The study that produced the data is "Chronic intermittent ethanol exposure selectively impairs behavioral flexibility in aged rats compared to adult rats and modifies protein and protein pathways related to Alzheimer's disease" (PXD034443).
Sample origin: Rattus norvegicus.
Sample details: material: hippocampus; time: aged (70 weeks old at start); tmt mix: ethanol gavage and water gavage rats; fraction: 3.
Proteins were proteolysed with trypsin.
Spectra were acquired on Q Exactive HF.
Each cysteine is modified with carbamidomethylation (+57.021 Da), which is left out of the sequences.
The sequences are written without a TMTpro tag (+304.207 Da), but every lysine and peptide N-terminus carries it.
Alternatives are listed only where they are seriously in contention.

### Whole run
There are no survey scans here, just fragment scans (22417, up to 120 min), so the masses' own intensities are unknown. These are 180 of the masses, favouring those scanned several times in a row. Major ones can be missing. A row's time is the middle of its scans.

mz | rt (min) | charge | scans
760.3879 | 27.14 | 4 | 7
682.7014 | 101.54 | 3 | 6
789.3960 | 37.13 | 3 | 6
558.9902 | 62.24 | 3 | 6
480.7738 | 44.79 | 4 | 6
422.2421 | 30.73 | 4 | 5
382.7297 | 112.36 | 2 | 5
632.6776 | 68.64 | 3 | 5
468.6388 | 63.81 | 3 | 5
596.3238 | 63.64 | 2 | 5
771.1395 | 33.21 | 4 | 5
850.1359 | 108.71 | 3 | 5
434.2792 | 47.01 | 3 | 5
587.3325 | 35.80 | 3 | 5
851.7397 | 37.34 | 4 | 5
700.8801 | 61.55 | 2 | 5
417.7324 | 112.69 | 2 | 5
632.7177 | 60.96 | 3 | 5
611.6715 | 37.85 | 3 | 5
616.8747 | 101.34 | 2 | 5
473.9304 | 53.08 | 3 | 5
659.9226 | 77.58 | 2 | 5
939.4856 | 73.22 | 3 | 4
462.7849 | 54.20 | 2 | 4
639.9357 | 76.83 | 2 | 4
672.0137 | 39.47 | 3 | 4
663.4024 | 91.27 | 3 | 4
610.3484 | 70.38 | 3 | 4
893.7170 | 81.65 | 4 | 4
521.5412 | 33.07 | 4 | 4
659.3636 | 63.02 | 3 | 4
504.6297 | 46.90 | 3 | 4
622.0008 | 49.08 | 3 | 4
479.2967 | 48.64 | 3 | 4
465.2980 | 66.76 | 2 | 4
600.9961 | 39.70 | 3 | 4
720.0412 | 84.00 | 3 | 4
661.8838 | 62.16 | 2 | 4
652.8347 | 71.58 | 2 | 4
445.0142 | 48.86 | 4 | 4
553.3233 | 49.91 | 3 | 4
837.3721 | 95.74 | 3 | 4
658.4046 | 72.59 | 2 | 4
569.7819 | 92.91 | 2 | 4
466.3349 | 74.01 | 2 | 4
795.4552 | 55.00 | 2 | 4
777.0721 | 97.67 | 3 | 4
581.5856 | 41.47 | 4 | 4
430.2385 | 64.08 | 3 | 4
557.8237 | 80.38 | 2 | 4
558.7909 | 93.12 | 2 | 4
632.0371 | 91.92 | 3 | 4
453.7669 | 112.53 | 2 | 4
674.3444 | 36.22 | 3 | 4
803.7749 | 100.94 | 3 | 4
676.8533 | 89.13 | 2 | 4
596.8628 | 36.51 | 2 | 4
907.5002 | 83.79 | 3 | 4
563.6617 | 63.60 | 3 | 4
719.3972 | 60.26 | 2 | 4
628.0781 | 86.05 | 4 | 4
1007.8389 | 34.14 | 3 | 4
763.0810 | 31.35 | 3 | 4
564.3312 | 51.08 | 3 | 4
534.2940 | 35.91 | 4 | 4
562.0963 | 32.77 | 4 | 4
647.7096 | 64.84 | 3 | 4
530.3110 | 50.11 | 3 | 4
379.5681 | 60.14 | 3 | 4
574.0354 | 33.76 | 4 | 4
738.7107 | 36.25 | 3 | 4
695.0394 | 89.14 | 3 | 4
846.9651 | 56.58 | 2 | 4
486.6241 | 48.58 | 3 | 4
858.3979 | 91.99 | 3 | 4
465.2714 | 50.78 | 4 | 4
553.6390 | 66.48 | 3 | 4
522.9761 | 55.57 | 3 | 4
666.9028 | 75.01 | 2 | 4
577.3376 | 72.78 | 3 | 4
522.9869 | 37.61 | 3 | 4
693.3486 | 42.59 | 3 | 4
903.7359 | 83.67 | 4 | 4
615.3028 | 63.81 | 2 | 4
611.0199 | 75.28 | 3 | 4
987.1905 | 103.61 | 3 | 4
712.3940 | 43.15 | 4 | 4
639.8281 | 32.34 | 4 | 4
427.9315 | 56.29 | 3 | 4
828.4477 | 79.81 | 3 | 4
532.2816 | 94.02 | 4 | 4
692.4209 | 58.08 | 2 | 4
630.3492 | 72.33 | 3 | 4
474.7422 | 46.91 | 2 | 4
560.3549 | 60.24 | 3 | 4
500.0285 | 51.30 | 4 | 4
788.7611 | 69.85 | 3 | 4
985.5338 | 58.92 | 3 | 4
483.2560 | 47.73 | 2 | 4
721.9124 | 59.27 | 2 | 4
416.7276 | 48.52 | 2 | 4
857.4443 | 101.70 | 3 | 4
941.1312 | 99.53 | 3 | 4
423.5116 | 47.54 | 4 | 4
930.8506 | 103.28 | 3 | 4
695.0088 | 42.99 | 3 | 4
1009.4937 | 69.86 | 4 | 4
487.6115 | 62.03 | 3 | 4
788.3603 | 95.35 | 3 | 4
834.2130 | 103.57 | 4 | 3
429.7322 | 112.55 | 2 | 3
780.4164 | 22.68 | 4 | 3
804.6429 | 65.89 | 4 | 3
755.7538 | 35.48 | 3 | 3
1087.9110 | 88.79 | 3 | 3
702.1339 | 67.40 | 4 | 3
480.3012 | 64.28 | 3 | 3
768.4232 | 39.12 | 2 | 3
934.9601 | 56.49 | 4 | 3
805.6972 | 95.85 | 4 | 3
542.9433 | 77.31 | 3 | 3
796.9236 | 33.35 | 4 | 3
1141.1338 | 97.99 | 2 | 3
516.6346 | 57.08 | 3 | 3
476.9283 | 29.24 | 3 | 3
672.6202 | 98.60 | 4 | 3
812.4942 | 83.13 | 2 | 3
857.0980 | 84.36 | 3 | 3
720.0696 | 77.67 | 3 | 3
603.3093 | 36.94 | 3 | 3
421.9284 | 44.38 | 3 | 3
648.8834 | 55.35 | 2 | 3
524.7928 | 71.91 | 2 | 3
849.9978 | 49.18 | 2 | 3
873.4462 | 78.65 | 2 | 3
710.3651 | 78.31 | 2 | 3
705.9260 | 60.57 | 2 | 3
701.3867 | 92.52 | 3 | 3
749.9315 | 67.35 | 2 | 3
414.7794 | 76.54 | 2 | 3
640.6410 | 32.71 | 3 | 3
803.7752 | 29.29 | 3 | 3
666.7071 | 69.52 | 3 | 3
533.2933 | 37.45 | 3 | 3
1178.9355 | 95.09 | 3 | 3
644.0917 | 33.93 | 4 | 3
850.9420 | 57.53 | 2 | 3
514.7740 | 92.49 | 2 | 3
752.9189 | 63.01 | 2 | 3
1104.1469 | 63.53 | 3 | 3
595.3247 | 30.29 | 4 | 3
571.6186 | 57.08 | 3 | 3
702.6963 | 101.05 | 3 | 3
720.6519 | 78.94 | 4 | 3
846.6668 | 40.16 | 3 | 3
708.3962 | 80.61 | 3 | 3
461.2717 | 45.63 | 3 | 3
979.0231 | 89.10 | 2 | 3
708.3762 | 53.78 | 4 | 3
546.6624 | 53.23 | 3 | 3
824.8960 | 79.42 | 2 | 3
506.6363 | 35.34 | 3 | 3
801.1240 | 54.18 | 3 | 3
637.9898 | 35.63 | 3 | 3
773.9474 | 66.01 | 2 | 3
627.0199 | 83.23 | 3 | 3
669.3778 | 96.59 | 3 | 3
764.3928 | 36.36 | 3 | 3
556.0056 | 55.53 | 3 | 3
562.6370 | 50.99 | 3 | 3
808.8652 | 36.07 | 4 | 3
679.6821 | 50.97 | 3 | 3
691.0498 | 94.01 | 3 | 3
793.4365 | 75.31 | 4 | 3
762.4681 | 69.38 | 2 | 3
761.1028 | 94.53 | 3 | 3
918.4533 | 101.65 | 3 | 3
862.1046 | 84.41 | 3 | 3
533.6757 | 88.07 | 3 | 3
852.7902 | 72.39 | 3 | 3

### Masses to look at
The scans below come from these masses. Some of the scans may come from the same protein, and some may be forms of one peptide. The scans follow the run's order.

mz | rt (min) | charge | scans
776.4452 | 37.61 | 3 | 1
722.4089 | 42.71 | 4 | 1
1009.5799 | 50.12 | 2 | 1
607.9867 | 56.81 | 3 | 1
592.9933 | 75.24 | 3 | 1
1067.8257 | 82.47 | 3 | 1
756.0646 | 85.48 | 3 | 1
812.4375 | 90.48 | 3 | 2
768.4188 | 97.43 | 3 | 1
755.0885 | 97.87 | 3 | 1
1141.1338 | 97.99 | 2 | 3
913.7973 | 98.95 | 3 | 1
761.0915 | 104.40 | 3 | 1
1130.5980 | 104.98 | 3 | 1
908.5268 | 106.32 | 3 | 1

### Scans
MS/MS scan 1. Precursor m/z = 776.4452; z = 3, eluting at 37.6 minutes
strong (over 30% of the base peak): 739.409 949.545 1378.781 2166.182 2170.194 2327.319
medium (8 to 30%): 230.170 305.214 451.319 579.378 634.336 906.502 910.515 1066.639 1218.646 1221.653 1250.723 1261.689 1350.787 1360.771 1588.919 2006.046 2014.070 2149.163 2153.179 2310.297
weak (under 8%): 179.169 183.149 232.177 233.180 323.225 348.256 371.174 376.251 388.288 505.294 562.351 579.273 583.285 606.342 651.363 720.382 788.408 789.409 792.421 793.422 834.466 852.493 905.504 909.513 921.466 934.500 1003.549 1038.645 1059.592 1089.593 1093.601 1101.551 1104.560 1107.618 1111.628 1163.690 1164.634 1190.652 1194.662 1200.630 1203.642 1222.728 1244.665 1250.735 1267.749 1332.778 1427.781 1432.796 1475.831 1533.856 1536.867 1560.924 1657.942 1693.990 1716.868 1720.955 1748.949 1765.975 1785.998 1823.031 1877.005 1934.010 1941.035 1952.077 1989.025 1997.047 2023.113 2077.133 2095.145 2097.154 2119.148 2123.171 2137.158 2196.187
Rank 1: AEEKPSQPICQK
ID confidence: 99%
Alternative assignments: none in contention
From: Transducin beta-like protein 2 (Tbl2, A6J0E6)
Annotated peaks:
- 2327.319: p+
- 949.545: y5+
- 1378.781: b7+
- 739.409: y3+
- 1066.639: b4+
- 1261.689: y8+
- 1350.787: a7+
- 451.319: y1+
- 1588.919: b9+
- 305.214: whole tag
- 579.378: y2+
- 634.336: b3+
- 1250.723: b6+
- 1360.771: b7-H2O+
- 1038.645: a4+
- 376.251: b1+
- 505.294: b2+
- 1560.924: a9+
- 1693.990: y9+
- 852.493: y4+
- 1877.005: b11+
- 1748.949: b10+
- 1952.077: y11+
- 562.351: y2-NH3+
- 1823.031: y10+
- 651.363: y11+++
- 1475.831: b8+
- 1222.728: a6+
- 1164.634: y7+
- 1244.665: y8-NH3+
- 1720.955: a10+
- 348.256: a1+
- 606.342: a3+
- 1163.690: b5+
- 371.174: internal PIC

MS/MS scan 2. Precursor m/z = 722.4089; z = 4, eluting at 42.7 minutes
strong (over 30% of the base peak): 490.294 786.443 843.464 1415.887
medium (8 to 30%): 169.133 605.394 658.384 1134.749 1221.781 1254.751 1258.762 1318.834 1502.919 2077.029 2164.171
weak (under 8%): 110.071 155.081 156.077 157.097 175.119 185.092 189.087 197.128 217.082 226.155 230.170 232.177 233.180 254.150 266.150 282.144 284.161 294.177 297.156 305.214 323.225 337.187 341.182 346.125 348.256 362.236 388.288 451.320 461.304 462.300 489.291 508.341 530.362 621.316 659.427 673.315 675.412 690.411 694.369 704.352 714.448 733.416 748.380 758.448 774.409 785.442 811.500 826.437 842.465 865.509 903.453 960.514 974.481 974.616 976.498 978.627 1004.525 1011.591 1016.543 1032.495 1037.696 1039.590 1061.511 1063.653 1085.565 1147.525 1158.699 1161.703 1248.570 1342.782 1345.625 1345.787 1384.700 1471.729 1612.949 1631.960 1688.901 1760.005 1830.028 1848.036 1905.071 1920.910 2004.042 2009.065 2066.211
Rank 1: GQPAQGPVSEESPPSPKPGK
ID confidence: 99%
Alternative assignments: none in contention
From: WASH complex subunit 2 (Washc2, Q80X08)
Annotated peaks:
- 1415.887: y8+
- 490.294: b2+
- 843.464: b6+
- 786.443: b5+
- 1318.834: y7+
- 1134.749: y5+
- 605.394: y3+
- 658.384: b4+
- 1502.919: y9+
- 1221.781: y6+
- 169.133: internal PV-CO
- 1848.036: y12+
- 451.320: y1+
- 811.500: internal PPSPK
- 305.214: whole tag
- 1039.590: b8+
- 155.081: internal GP
- 1631.960: y10+
- 758.448: a5+
- 217.082: internal SE
- 282.144: internal SPP
- 462.300: a2+
- 714.448: internal PSPK
- 530.362: internal PK
- 362.236: b1+
- 157.097: internal SP-CO
- 254.150: internal GPV
- 826.437: b6-NH3+
- 346.125: internal SEE
- 508.341: y2+
- 1011.591: a8+
- 197.128: internal PV
- 297.156: internal QPA
- 185.092: internal SP
- 1037.696: y4+
- 1830.028: y12-H2O+
- 284.161: internal PVS
- 189.087: internal SE-CO
- 266.150: internal PVS-H2O
- 1471.729: b12+
- 341.182: internal GPVS
- 842.465: y19+++
- 1384.700: b11+

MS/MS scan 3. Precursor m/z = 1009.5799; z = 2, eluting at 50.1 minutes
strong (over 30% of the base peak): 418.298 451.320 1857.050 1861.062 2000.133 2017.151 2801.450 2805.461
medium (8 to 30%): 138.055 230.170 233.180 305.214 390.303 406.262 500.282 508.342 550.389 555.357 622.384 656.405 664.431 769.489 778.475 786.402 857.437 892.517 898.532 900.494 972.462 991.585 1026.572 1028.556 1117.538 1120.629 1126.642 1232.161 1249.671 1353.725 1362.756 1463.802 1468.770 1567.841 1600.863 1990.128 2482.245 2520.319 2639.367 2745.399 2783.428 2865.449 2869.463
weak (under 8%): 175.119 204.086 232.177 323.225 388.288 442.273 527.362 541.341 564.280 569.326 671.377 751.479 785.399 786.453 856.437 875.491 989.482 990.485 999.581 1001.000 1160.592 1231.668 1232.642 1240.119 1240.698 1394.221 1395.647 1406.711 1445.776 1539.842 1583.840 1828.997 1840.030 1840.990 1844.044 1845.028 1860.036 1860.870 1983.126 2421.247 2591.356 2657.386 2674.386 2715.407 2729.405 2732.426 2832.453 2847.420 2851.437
Rank 1: LHTLEEVNNNVK
ID confidence: 99%
Alternative assignments: none in contention
From: ADP-ribosylation factor-binding protein GGA3 (Gga3, A0A0G2JV04)
Annotated peaks:
- 451.320: y1+
- 418.298: b1+
- 1600.863: y11+
- 305.214: whole tag
- 555.357: b2+
- 892.517: y5+
- 1468.770: b10+
- 898.532: b5+
- 1126.642: b7+
- 656.405: b3+
- 1567.841: b11+
- 769.489: b4+
- 991.585: y6+
- 1463.802: y10+
- 778.475: y4+
- 1249.671: y8+
- 550.389: y2+
- 1120.629: y7+
- 1362.756: y9+
- 390.303: a1+
- 664.431: y3+
- 527.362: a2+
- 1231.668: y8-H2O+
- 1232.642: y8-NH3+
- 1539.842: a11+
- 751.479: b4-H2O+
- 875.491: y5-NH3+
- 1583.840: y11-NH3+

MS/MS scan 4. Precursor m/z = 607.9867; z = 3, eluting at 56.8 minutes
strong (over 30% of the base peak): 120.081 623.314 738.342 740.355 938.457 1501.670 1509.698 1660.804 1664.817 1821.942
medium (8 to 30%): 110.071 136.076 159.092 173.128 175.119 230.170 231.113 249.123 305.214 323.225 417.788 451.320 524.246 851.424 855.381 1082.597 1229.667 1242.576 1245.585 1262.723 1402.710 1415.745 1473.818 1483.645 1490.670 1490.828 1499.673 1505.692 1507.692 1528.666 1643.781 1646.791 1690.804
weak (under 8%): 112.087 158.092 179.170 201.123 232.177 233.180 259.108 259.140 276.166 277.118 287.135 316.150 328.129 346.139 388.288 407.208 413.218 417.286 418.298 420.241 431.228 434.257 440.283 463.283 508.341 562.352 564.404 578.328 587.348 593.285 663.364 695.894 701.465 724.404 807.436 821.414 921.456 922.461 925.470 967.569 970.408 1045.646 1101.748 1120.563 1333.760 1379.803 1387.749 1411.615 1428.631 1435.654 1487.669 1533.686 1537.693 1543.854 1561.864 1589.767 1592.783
Rank 1: DKDN(+0.98)FWMTR
ID confidence: 99%
Alternative assignments: none in contention
From: Actin-related protein 2 (Actr2, Q5M7U6)
Annotated peaks:
- 740.355: y5+
- 1821.942: p+
- 120.081: F immonium
- 855.381: y6+
- 175.119: y1+
- 1082.597: b4+
- 1229.667: b5+
- 159.092: W immonium
- 305.214: whole tag
- 1415.745: b6+
- 1402.710: y8+
- 1387.749: a6+
- 420.241: b1+
- 158.092: y1-NH3+
- 593.285: y4+
- 259.140: y2-NH3+
- 970.408: y7+
- 967.569: b3+
- 276.166: y2+
- 407.208: y3+
- 112.087: R-NH3 immonium

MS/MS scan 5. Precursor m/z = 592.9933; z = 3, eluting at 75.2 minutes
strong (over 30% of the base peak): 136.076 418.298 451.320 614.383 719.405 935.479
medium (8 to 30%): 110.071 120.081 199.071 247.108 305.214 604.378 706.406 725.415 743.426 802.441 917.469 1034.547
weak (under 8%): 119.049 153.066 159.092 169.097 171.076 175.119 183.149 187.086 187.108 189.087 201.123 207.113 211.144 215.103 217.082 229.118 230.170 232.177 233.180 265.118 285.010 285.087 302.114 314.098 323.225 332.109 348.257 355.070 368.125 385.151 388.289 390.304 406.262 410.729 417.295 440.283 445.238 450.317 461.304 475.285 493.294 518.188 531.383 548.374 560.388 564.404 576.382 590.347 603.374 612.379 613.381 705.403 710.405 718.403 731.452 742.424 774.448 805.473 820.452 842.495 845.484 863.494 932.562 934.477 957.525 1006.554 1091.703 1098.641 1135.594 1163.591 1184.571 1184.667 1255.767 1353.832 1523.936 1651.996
Rank 1: LWDTDVEYK
ID confidence: 99%
Alternative assignments: none in contention
From: Transducin beta-like protein 2 (Tbl2, A6J0E6)
Annotated peaks:
- 935.479: b5+
- 451.320: y1+
- 614.383: y2+
- 418.298: b1+
- 719.405: b3+
- 136.076: Y immonium
- 743.426: y3+
- 604.378: b2+
- 305.214: whole tag
- 725.415: y3-H2O+
- 802.441: b4-H2O+
- 199.071: internal DT-H2O
- 917.469: b5-H2O+
- 1034.547: b6+
- 159.092: W immonium
- 217.082: internal DT
- 390.304: a1+
- 820.452: b4+
- 1163.591: b7+
- 187.108: internal DV-CO
- 229.118: internal VE
- 201.123: internal VE-CO
- 314.098: internal DTD-H2O
- 842.495: y4+
- 576.382: a2+
- 302.114: internal WD
- 1006.554: a6+
- 189.087: internal DT-CO
- 518.188: internal WDTD
- 332.109: internal DTD
- 215.103: internal DV
- 957.525: y5+
- 1135.594: a7+

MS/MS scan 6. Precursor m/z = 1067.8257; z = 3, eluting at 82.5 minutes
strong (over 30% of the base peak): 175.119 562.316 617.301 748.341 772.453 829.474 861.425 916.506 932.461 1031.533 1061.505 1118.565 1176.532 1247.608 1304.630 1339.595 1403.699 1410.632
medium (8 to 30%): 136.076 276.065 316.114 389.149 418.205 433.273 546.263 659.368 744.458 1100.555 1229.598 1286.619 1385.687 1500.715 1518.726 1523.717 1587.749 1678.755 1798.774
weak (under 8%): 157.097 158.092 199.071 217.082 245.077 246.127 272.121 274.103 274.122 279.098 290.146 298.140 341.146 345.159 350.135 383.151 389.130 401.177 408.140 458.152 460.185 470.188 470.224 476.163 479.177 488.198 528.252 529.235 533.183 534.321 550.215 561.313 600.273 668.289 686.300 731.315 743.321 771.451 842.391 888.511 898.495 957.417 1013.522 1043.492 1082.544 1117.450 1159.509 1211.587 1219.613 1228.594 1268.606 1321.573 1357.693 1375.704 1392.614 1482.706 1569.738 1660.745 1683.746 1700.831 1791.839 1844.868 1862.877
Rank 1: QEPLGSDSEGVN(+0.98)CLAYDEAIMAQQDR
ID confidence: 99%
Alternative assignments: none in contention
From: Ubiquitin thioesterase OTUB1 (Otub1, B2RYG6)
Annotated peaks:
- 748.341: y6+
- 562.316: b2+
- 772.453: b4+
- 1339.595: y11+
- 1304.630: b10+
- 1410.632: y12+
- 1176.532: y10+
- 617.301: y5+
- 1031.533: b7+
- 861.425: y7+
- 1061.505: y9+
- 1247.608: b9+
- 1403.699: b11+
- 932.461: y8+
- 829.474: b5+
- 916.506: b6+
- 1118.565: b8+
- 175.119: y1+
- 546.263: y4+
- 433.273: b1+
- 1518.726: b12+
- 1286.619: b10-H2O+
- 418.205: y3+
- 1100.555: b8-H2O+
- 1523.717: y13+
- 1500.715: b12-H2O+
- 744.458: a4+
- 1798.774: y15+
- 276.065: internal N(+0.98)C
- 659.368: b3+
- 1229.598: b9-H2O+
- 1678.755: b13+
- 136.076: Y immonium
- 1385.687: b11-H2O+
- 389.149: internal N(+0.98)CL
- 316.114: internal DEA
- 1375.704: a11+
- 1043.492: y9-H2O+
- 290.146: y2+
- 1791.839: b14+
- 1683.746: y14+
- 898.495: b6-H2O+
- 345.159: internal CLA
- 479.177: internal AYDE
- 534.321: a2+
- 246.127: internal CL-CO
- 1013.522: b7-H2O+
- 460.185: internal N(+0.98)CLA
- 274.103: internal SEG
- 279.098: internal YD
- 274.122: internal CL
- 1219.613: a9+
- 731.315: y6-NH3+
- 1660.745: b13-H2O+
- 470.224: internal PLGSD
- 1321.573: y11-H2O+
- 408.140: internal YDE
- 1862.877: b15+
- 529.235: y4-NH3+
- 199.071: internal SE-H2O
- 245.077: internal DE
- 217.082: internal SE
- 1392.614: y12-H2O+
- 888.511: a6+
- 157.097: internal GV
- 350.135: internal AYD
- 401.177: y3-NH3+
- 389.130: internal DSEG
- 1159.509: y10-NH3+
- 1844.868: b15-H2O+
- 528.252: y4-H2O+
- 600.273: y5-NH3+
- 158.092: y1-NH3+

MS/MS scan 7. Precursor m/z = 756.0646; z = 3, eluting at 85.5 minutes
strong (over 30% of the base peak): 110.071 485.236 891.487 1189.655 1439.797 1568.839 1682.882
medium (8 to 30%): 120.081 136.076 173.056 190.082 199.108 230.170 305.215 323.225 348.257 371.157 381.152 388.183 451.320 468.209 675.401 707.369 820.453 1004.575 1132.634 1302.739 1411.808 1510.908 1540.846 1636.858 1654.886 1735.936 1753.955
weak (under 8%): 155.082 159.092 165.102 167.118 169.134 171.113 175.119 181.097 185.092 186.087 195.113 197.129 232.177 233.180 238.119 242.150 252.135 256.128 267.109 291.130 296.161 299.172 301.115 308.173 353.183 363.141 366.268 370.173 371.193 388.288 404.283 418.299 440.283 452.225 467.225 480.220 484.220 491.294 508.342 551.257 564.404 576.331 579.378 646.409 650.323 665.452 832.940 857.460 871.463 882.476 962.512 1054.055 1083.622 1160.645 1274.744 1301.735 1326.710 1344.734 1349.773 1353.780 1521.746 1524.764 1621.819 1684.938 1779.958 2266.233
Rank 1: WTDLALQGLHENVPPTGN
ID confidence: 99%
Alternative assignments: none in contention
From: Anaphase-promoting complex subunit 13 (Anapc13, A6I2H8)
Annotated peaks:
- 1682.882: b12+
- 485.236: y5+
- 891.487: b5+
- 1568.839: b11+
- 110.071: H immonium
- 1439.797: b10+
- 1189.655: b8+
- 1302.739: b9+
- 1004.575: b6+
- 707.369: b3+
- 388.183: y4+
- 1654.886: a12+
- 820.453: b4+
- 468.209: y5-NH3+
- 1132.634: b7+
- 173.056: y2-NH3+
- 305.215: whole tag
- 1411.808: a10+
- 1540.846: a11+
- 199.108: internal PT
- 190.082: y2+
- 381.152: internal HEN
- 371.157: y4-NH3+
- 296.161: internal PPT
- 832.940: b12-H2O++
- 491.294: b1+
- 467.225: y5-H2O+
- 171.113: internal GL
- 1274.744: a9+
- 353.183: internal PPTG
- 267.109: internal HE
- 197.129: internal VP
- 195.113: internal PP
- 159.092: W immonium
- 480.220: internal HENV
- 169.134: internal VP-CO
- 370.173: y4-H2O+
- 363.141: internal HEN-H2O
- 256.128: internal PTG
- 291.130: y3+
- 181.097: internal PT-H2O
- 882.476: b13-H2O++
- 299.172: internal LQG
- 308.173: internal GLH
- 186.087: internal QG
- 242.150: internal LQ
- 238.119: internal PTG-H2O
- 167.118: internal PP-CO

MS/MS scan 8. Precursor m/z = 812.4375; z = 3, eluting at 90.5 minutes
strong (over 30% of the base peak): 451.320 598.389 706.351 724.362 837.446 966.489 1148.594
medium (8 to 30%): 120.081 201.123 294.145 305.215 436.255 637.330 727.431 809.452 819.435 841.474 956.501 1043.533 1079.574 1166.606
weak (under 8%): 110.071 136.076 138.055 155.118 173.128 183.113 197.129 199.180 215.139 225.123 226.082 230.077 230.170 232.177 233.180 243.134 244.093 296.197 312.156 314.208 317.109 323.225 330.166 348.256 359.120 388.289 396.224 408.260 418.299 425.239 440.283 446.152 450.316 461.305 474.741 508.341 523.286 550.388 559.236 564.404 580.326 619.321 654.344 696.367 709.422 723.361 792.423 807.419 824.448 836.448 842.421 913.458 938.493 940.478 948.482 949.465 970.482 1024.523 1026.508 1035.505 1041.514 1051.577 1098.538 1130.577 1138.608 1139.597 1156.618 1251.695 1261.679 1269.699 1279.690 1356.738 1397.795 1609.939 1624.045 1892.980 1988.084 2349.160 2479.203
Rank 1: MSNSLEISLISDNEFK
ID confidence: 99%
Alternative assignments: none in contention
From: Glycerophosphocholine phosphodiesterase GPCPD1 (Gpcpd1, Q80VJ4)
Annotated peaks:
- 966.489: b6+
- 724.362: b4+
- 837.446: b5+
- 451.320: y1+
- 706.351: b4-H2O+
- 1148.594: b8-H2O+
- 598.389: y2+
- 1043.533: y6+
- 819.435: b5-H2O+
- 1166.606: b8+
- 637.330: b3+
- 1079.574: b7+
- 841.474: y4+
- 809.452: a5+
- 956.501: y5+
- 120.081: F immonium
- 436.255: b1+
- 727.431: y3+
- 201.123: internal SL
- 305.215: whole tag
- 1156.618: y7+
- 696.367: a4+
- 312.156: internal SLE-H2O
- 1026.508: y6-NH3+
- 1261.679: b9-H2O+
- 173.128: internal SL-CO
- 243.134: internal LE
- 938.493: y5-H2O+
- 523.286: b2+
- 225.123: internal LE-H2O
- 709.422: y3-H2O+
- 446.152: internal SDNE
- 1139.597: y7-NH3+
- 1279.690: b9+
- 183.113: internal SL-H2O
- 330.166: internal SLE
- 244.093: internal NE
- 296.197: internal ISL-H2O
- 949.465: b6-NH3+
- 215.139: internal LE-CO
- 824.448: y4-NH3+
- 1051.577: a7+
- 619.321: b3-H2O+
- 1356.738: y9+
- 230.077: internal DN
- 317.109: internal SDN
- 314.208: internal ISL
- 1251.695: y8-H2O+
- 226.082: internal NE-H2O
- 948.482: b6-H2O+
- 359.120: internal DNE
- 1269.699: y8+
- 408.260: a1+
- 1138.608: y7-H2O+

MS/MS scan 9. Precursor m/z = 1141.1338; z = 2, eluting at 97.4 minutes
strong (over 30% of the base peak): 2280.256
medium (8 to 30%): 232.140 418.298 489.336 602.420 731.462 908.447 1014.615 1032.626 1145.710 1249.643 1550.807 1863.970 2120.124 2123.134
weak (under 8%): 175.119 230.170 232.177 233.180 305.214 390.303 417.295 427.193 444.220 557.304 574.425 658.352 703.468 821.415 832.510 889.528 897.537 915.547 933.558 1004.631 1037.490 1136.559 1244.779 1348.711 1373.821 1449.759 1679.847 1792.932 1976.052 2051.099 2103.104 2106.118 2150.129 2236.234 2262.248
Rank 1: LALETTVLVESYTLPDGR
ID confidence: 99%
Alternative assignments: none in contention
From: Actin-related protein 2 (Actr2, Q5M7U6)
Annotated peaks:
- 232.140: y2+
- 418.298: b1+
- 489.336: b2+
- 908.447: y8+
- 731.462: b4+
- 1145.710: b8+
- 1550.807: y14+
- 602.420: b3+
- 1249.643: y11+
- 1863.970: y17+
- 1014.615: b7-H2O+
- 1032.626: b7+
- 444.220: y4+
- 1679.847: y15+
- 1037.490: y9+
- 1136.559: y10+
- 390.303: a1+
- 1244.779: b9+
- 933.558: b6+
- 1449.759: y13+
- 1792.932: y16+
- 915.547: b6-H2O+
- 832.510: b5+
- 305.214: whole tag
- 1348.711: y12+
- 427.193: y4-NH3+
- 1373.821: b10+
- 557.304: y5+
- 658.352: y6+
- 821.415: y7+
- 175.119: y1+
- 574.425: a3+
- 703.468: a4+
- 1004.631: a7+

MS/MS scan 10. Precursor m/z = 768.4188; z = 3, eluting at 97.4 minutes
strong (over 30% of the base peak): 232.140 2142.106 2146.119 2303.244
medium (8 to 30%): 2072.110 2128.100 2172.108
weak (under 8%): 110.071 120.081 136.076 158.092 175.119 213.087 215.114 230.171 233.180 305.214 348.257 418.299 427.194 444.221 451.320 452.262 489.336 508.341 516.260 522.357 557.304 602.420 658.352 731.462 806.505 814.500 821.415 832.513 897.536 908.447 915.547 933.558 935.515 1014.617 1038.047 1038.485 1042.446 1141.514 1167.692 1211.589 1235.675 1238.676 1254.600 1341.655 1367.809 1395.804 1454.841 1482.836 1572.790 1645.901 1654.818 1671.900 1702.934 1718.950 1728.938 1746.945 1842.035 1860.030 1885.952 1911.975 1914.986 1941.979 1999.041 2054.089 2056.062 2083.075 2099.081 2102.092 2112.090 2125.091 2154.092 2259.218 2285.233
Against scan 9, this peptide measures about 21.98 Da heavier. Shared peaks include that scan's b6+, y1+, y2+, y4+, y5+, y6+, y7+ and y8+. Shifted by that mass: scan 9's b10+ to 1395.804, y14+ to 1572.790, y17+ to 1885.952.
Rank 1: LALETTVLVESYTLPDGR, carrying a sodium ion in place of a proton (+21.982 Da) at an undetermined site
ID confidence: 90%
Alternative assignments: none in contention
From: Actin-related protein 2 (Actr2, Q5M7U6)
Annotated peaks:
- 2303.244: p+
- 232.140: y2+
- 2072.110: b16+
- 908.447: y8+
- 1572.790: y14+
- 1885.952: y17+
- 1746.945: b13+
- 731.462: b4+
- 175.119: y1+
- 1395.804: b10+
- 418.299: b1+
- 1860.030: b14+
- 444.221: y4+
- 915.547: b6-H2O+
- 489.336: b2+
- 305.214: whole tag
- 602.420: b3+
- 1482.836: b11+
- 1728.938: b13-H2O+
- 1254.600: y11-NH3+
- 427.194: y4-NH3+
- 1014.617: b7-H2O+
- 1042.446: y9-NH3+
- 1645.901: b12+
- 215.114: y2-NH3+
- 1141.514: y10-NH3+
- 1718.950: a13+
- 136.076: Y immonium
- 658.352: y6+
- 1842.035: b14-H2O+
- 2054.089: b16-H2O+
- 814.500: b5-H2O+
- 832.513: b5+
- 821.415: y7+
- 158.092: y1-NH3+
- 557.304: y5+
- 1454.841: a11+
- 933.558: b6+
- 1367.809: a10+

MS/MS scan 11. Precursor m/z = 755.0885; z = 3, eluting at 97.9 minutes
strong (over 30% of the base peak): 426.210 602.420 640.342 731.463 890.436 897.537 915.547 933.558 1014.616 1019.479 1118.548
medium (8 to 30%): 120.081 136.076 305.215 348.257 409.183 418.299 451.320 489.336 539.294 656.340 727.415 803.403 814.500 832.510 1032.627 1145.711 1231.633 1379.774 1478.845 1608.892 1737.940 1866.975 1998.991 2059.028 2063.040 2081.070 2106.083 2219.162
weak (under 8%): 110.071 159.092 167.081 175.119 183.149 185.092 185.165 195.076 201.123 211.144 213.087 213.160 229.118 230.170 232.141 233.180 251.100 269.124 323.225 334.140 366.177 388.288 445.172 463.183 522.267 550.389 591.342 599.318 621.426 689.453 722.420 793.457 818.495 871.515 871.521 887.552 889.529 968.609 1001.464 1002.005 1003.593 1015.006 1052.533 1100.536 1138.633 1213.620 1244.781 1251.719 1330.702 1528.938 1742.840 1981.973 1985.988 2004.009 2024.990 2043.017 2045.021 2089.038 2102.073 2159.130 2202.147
Relative to scan 9, this peptide measures about 18.01 Da lighter. Shared peaks include that scan's b4+, b5+, b6+, b7+, b8+, b9+, y1+ and y2+. Shifted by that mass: that scan's y4+ to 426.210, y5+ to 539.294, y6+ to 640.342, y7+ to 803.403, y8+ to 890.436.
Rank 1: LALETTVLVESYTLPD(-18.01)GR
ID confidence: 90%
Alternative assignments: none in contention
From: Actin-related protein 2 (Actr2, Q5M7U6)
Annotated peaks:
- 915.547: b6-H2O+
- 1014.616: b7-H2O+
- 1019.479: y9+
- 731.463: b4+
- 890.436: y8+
- 426.210: y4+
- 602.420: b3+
- 1118.548: y10+
- 640.342: y6+
- 933.558: b6+
- 814.500: b5-H2O+
- 803.403: y7+
- 1231.633: y11+
- 1032.627: b7+
- 489.336: b2+
- 1145.711: b8+
- 832.510: b5+
- 136.076: Y immonium
- 539.294: y5+
- 409.183: y4-NH3+
- 418.299: b1+
- 305.215: whole tag
- 185.165: internal VL-CO
- 167.081: internal PD(-18.01)-CO
- 213.160: internal VL
- 1001.464: y9-H2O+
- 1100.536: y10-H2O+
- 229.118: internal VE
- 201.123: internal TV
- 1330.702: y12+
- 232.141: y2+
- 175.119: y1+
- 183.149: internal LP-CO
- 1213.620: y11-H2O+
- 195.076: internal PD(-18.01)
- 1244.781: b9+
- 522.267: y5-NH3+
- 251.100: internal SY
- 211.144: internal LP

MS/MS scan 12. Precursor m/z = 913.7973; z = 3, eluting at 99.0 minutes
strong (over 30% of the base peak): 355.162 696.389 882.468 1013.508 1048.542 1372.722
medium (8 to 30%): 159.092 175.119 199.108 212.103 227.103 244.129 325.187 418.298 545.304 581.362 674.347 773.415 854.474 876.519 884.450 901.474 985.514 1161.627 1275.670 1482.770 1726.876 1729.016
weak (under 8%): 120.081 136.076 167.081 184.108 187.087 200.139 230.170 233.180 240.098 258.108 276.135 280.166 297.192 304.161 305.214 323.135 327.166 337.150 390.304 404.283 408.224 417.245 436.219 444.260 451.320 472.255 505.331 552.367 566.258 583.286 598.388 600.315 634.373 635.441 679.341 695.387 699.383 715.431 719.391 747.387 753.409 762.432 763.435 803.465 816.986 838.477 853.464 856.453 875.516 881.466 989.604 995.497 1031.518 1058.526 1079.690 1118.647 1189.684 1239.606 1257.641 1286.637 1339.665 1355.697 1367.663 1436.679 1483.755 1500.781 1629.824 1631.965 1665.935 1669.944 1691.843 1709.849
Rank 1: IYDWMPEQPNIFQVEQLER
ID confidence: 99%
Alternative assignments: none in contention
From: Glycerophosphocholine phosphodiesterase GPCPD1 (Gpcpd1, Q80VJ4)
Annotated peaks:
- 1372.722: y11+
- 696.389: b3+
- 882.468: b4+
- 1013.508: b5+
- 1048.542: y8+
- 355.162: internal PEQ
- 227.103: internal PE
- 901.474: y7+
- 418.298: b1+
- 212.103: internal PN
- 854.474: a4+
- 773.415: y6+
- 1726.876: y14+
- 159.092: W immonium
- 674.347: y5+
- 1161.627: y9+
- 1275.670: y10+
- 199.108: internal PE-CO
- 985.514: a5+
- 1482.770: y12-H2O+
- 884.450: y7-NH3+
- 175.119: y1+
- 545.304: y4+
- 325.187: internal PNI
- 581.362: b2+
- 1239.606: b7+
- 1483.755: y12-NH3+
- 1367.663: b8+
- 1355.697: y11-NH3+
- 120.081: F immonium
- 1500.781: y12+
- 390.304: a1+
- 305.214: whole tag
- 1629.824: y13+
- 417.245: y3+
- 258.108: internal EQ
- 304.161: y2+
- 600.315: internal PNIFQ
- 679.341: internal PEQPNI
- 276.135: internal FQ
- 1709.849: y14-NH3+
- 566.258: internal PEQPN
- 136.076: Y immonium
- 240.098: internal EQ-H2O
- 1691.843: b11+
- 184.108: internal PN-CO
- 699.383: internal PNIFQV
- 1339.665: a8+
- 472.255: internal PNIF
- 1031.518: y8-NH3+
- 995.497: b5-H2O+
- 337.150: internal PEQ-H2O

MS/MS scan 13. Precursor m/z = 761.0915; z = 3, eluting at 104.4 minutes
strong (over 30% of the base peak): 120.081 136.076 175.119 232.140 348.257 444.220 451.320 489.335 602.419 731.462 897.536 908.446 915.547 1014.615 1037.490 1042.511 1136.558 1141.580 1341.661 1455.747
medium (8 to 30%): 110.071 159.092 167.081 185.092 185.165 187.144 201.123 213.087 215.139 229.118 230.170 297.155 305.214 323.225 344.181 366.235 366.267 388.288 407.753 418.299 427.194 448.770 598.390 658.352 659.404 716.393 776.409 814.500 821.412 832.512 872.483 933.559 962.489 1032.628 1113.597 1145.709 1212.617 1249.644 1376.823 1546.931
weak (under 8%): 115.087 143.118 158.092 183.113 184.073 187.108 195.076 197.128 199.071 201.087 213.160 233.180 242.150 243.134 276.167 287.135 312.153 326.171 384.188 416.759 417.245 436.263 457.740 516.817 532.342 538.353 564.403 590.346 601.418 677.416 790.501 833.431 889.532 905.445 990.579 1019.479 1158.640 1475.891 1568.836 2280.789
The same neutral mass as scan 9, in a different charge state, but 7 min later. Shared peaks include that scan's y2+, y4+, y6+, y7+, y8+, y9+, y10+ and y11+.
Rank 1: LALETTVLVESYTLPDGR
ID confidence: 99%
Alternative assignments: none in contention
From: Actin-related protein 2 (Actr2, Q5M7U6)
Annotated peaks:
- 915.547: b6-H2O+
- 232.140: y2+
- 1014.615: b7-H2O+
- 1037.490: y9+
- 602.419: b3+
- 908.446: y8+
- 731.462: b4+
- 1136.558: y10+
- 444.220: y4+
- 136.076: Y immonium
- 489.335: b2+
- 175.119: y1+
- 658.352: y6+
- 933.559: b6+
- 821.412: y7+
- 418.299: b1+
- 305.214: whole tag
- 1249.644: y11+
- 1032.628: b7+
- 427.194: y4-NH3+
- 814.500: b5-H2O+
- 215.139: internal TL
- 213.087: internal PD
- 832.512: b5+
- 344.181: internal LET
- 187.144: internal TL-CO
- 229.118: internal VE
- 185.165: internal VL-CO
- 1145.709: b8+
- 185.092: internal PD-CO
- 201.123: internal TV
- 243.134: internal LE
- 213.160: internal VL
- 158.092: y1-NH3+
- 197.128: internal TL-H2O
- 326.171: internal LPD
- 1019.479: y9-H2O+
- 183.113: internal TV-H2O

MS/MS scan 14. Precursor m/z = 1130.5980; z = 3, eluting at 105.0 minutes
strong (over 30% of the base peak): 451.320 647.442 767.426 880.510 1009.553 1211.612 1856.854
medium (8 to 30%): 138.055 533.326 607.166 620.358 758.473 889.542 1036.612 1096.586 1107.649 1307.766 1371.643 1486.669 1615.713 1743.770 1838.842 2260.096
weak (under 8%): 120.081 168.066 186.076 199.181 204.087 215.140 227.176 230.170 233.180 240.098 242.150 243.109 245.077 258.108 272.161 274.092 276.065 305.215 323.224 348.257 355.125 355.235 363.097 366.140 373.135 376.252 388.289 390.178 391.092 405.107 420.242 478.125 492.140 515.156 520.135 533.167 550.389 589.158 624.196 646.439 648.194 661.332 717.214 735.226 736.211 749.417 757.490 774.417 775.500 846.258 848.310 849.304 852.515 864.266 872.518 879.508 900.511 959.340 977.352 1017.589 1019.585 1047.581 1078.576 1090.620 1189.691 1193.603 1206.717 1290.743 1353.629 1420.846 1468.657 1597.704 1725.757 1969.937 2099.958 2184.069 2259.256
Rank 1: DLSFLESDCDEQLLITVAFNQPVK
ID confidence: 99%
Alternative assignments: none in contention
From: Thioredoxin-like protein 1 (Txnl1, Q920J4)
Annotated peaks:
- 647.442: y3+
- 1009.553: b6+
- 1856.854: b13+
- 880.510: b5+
- 451.320: y1+
- 1211.612: b8+
- 767.426: b4+
- 1615.713: b11+
- 1107.649: y7+
- 1036.612: y6+
- 1096.586: b7+
- 1371.643: b9+
- 1743.770: b12+
- 889.542: y5+
- 1486.669: b10+
- 620.358: b3+
- 758.473: y4-NH3+
- 1307.766: y9+
- 533.326: b2+
- 1838.842: b13-H2O+
- 775.500: y4+
- 1725.757: b12-H2O+
- 1206.717: y8+
- 1969.937: b14+
- 478.125: internal SDCD
- 420.242: b1+
- 1090.620: y7-NH3+
- 1597.704: b11-H2O+
- 120.081: F immonium
- 533.167: internal CDEQ
- 1420.846: y10+
- 276.065: internal DC
- 305.215: whole tag
- 405.107: internal CDE
- 757.490: y4-H2O+
- 373.135: internal DEQ
- 550.389: y2+
- 245.077: internal DE
- 1019.585: y6-NH3+
- 1193.603: b8-H2O+
- 1468.657: b10-H2O+
- 872.518: y5-NH3+
- 749.417: b4-H2O+
- 1290.743: y9-NH3+
- 258.108: internal EQ
- 243.109: internal NQ
- 272.161: internal TVA
- 391.092: internal DCD
- 199.181: internal LL-CO
- 520.135: internal DCDE
- 852.515: a5+
- 242.150: internal QL
- 355.125: internal DEQ-H2O
- 240.098: internal EQ-H2O
- 227.176: internal LL
- 1078.576: b7-H2O+
- 1353.629: b9-H2O+
- 390.178: internal FNQ
- 2184.069: b16+
- 215.140: internal IT
- 1189.691: y8-NH3+
- 355.235: internal QLL
- 363.097: internal SDC
- 492.140: internal ESDC

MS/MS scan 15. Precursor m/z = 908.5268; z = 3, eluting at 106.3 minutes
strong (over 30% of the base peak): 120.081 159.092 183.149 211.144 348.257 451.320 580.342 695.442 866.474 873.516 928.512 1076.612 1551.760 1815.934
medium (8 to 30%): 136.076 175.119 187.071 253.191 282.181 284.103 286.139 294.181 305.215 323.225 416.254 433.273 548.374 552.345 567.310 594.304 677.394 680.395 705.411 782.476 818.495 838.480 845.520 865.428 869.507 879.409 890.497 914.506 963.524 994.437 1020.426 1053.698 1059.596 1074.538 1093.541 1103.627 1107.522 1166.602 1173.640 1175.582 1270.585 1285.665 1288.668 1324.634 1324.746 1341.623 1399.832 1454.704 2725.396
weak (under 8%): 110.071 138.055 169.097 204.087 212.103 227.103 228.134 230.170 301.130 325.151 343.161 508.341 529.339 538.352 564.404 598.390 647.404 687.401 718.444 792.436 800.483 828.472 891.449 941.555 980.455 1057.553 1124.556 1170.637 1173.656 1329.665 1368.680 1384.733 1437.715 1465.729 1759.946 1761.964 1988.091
Rank 1: DFLWPLPIIPASSISSPFK
ID confidence: 99%
Alternative assignments: none in contention
From: Protein RIC1 homolog (Ric1, A0ABK0L4L7)
Annotated peaks:
- 866.474: b4+
- 159.092: W immonium
- 120.081: F immonium
- 695.442: y3+
- 1076.612: b6+
- 451.320: y1+
- 680.395: b3+
- 869.507: y5+
- 1324.746: y10+
- 782.476: y4+
- 963.524: b5+
- 305.215: whole tag
- 282.181: internal IPA
- 838.480: a4+
- 1399.832: b9+
- 567.310: b2+
- 598.390: y2+
- 343.161: internal PASS
- 1173.656: b7+

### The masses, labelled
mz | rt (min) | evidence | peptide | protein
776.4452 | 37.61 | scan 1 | AEEKPSQPICQK | Tbl2
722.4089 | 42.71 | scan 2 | GQPAQGPVSEESPPSPKPGK | Washc2
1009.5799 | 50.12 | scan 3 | LHTLEEVNNNVK | Gga3
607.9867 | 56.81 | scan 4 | DKDN(+0.98)FWMTR | Actr2
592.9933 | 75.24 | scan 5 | LWDTDVEYK | Tbl2
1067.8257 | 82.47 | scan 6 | QEPLGSDSEGVN(+0.98)CLAYDEAIMAQQDR | Otub1
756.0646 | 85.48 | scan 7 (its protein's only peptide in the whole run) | WTDLALQGLHENVPPTGN | Anapc13 (rests on one peptide)
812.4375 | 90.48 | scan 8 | MSNSLEISLISDNEFK | Gpcpd1
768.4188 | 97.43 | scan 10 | LALETTVLVESYTLPDGR plus a sodium ion in place of a proton (+21.982 Da), site not determined | Actr2
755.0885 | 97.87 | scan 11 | LALETTVLVESYTLPD(-18.01)GR | Actr2
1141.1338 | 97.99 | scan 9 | LALETTVLVESYTLPDGR | Actr2
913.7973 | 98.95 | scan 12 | IYDWMPEQPNIFQVEQLER | Gpcpd1
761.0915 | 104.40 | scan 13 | LALETTVLVESYTLPDGR | Actr2
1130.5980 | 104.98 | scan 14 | DLSFLESDCDEQLLITVAFNQPVK | Txnl1
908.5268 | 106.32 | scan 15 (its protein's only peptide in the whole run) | DFLWPLPIIPASSISSPFK | Ric1 (rests on one peptide)

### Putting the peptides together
- Scans 1 and 5: 2 peptides of Transducin beta-like protein 2 (Tbl2, A6J0E6). These scans cover residues 34-45 and 301-309 of its 442 residues.
- Scans 4, 9, 10, 11 and 13: 2 peptides of Actin-related protein 2 (Actr2, Q5M7U6). These scans cover residues 233-250 and 367-375 of its 394 residues.
- Scans 8 and 12: 2 peptides of Glycerophosphocholine phosphodiesterase GPCPD1 (Gpcpd1, Q80VJ4). These scans cover residues 182-197 and 611-629 of its 672 residues.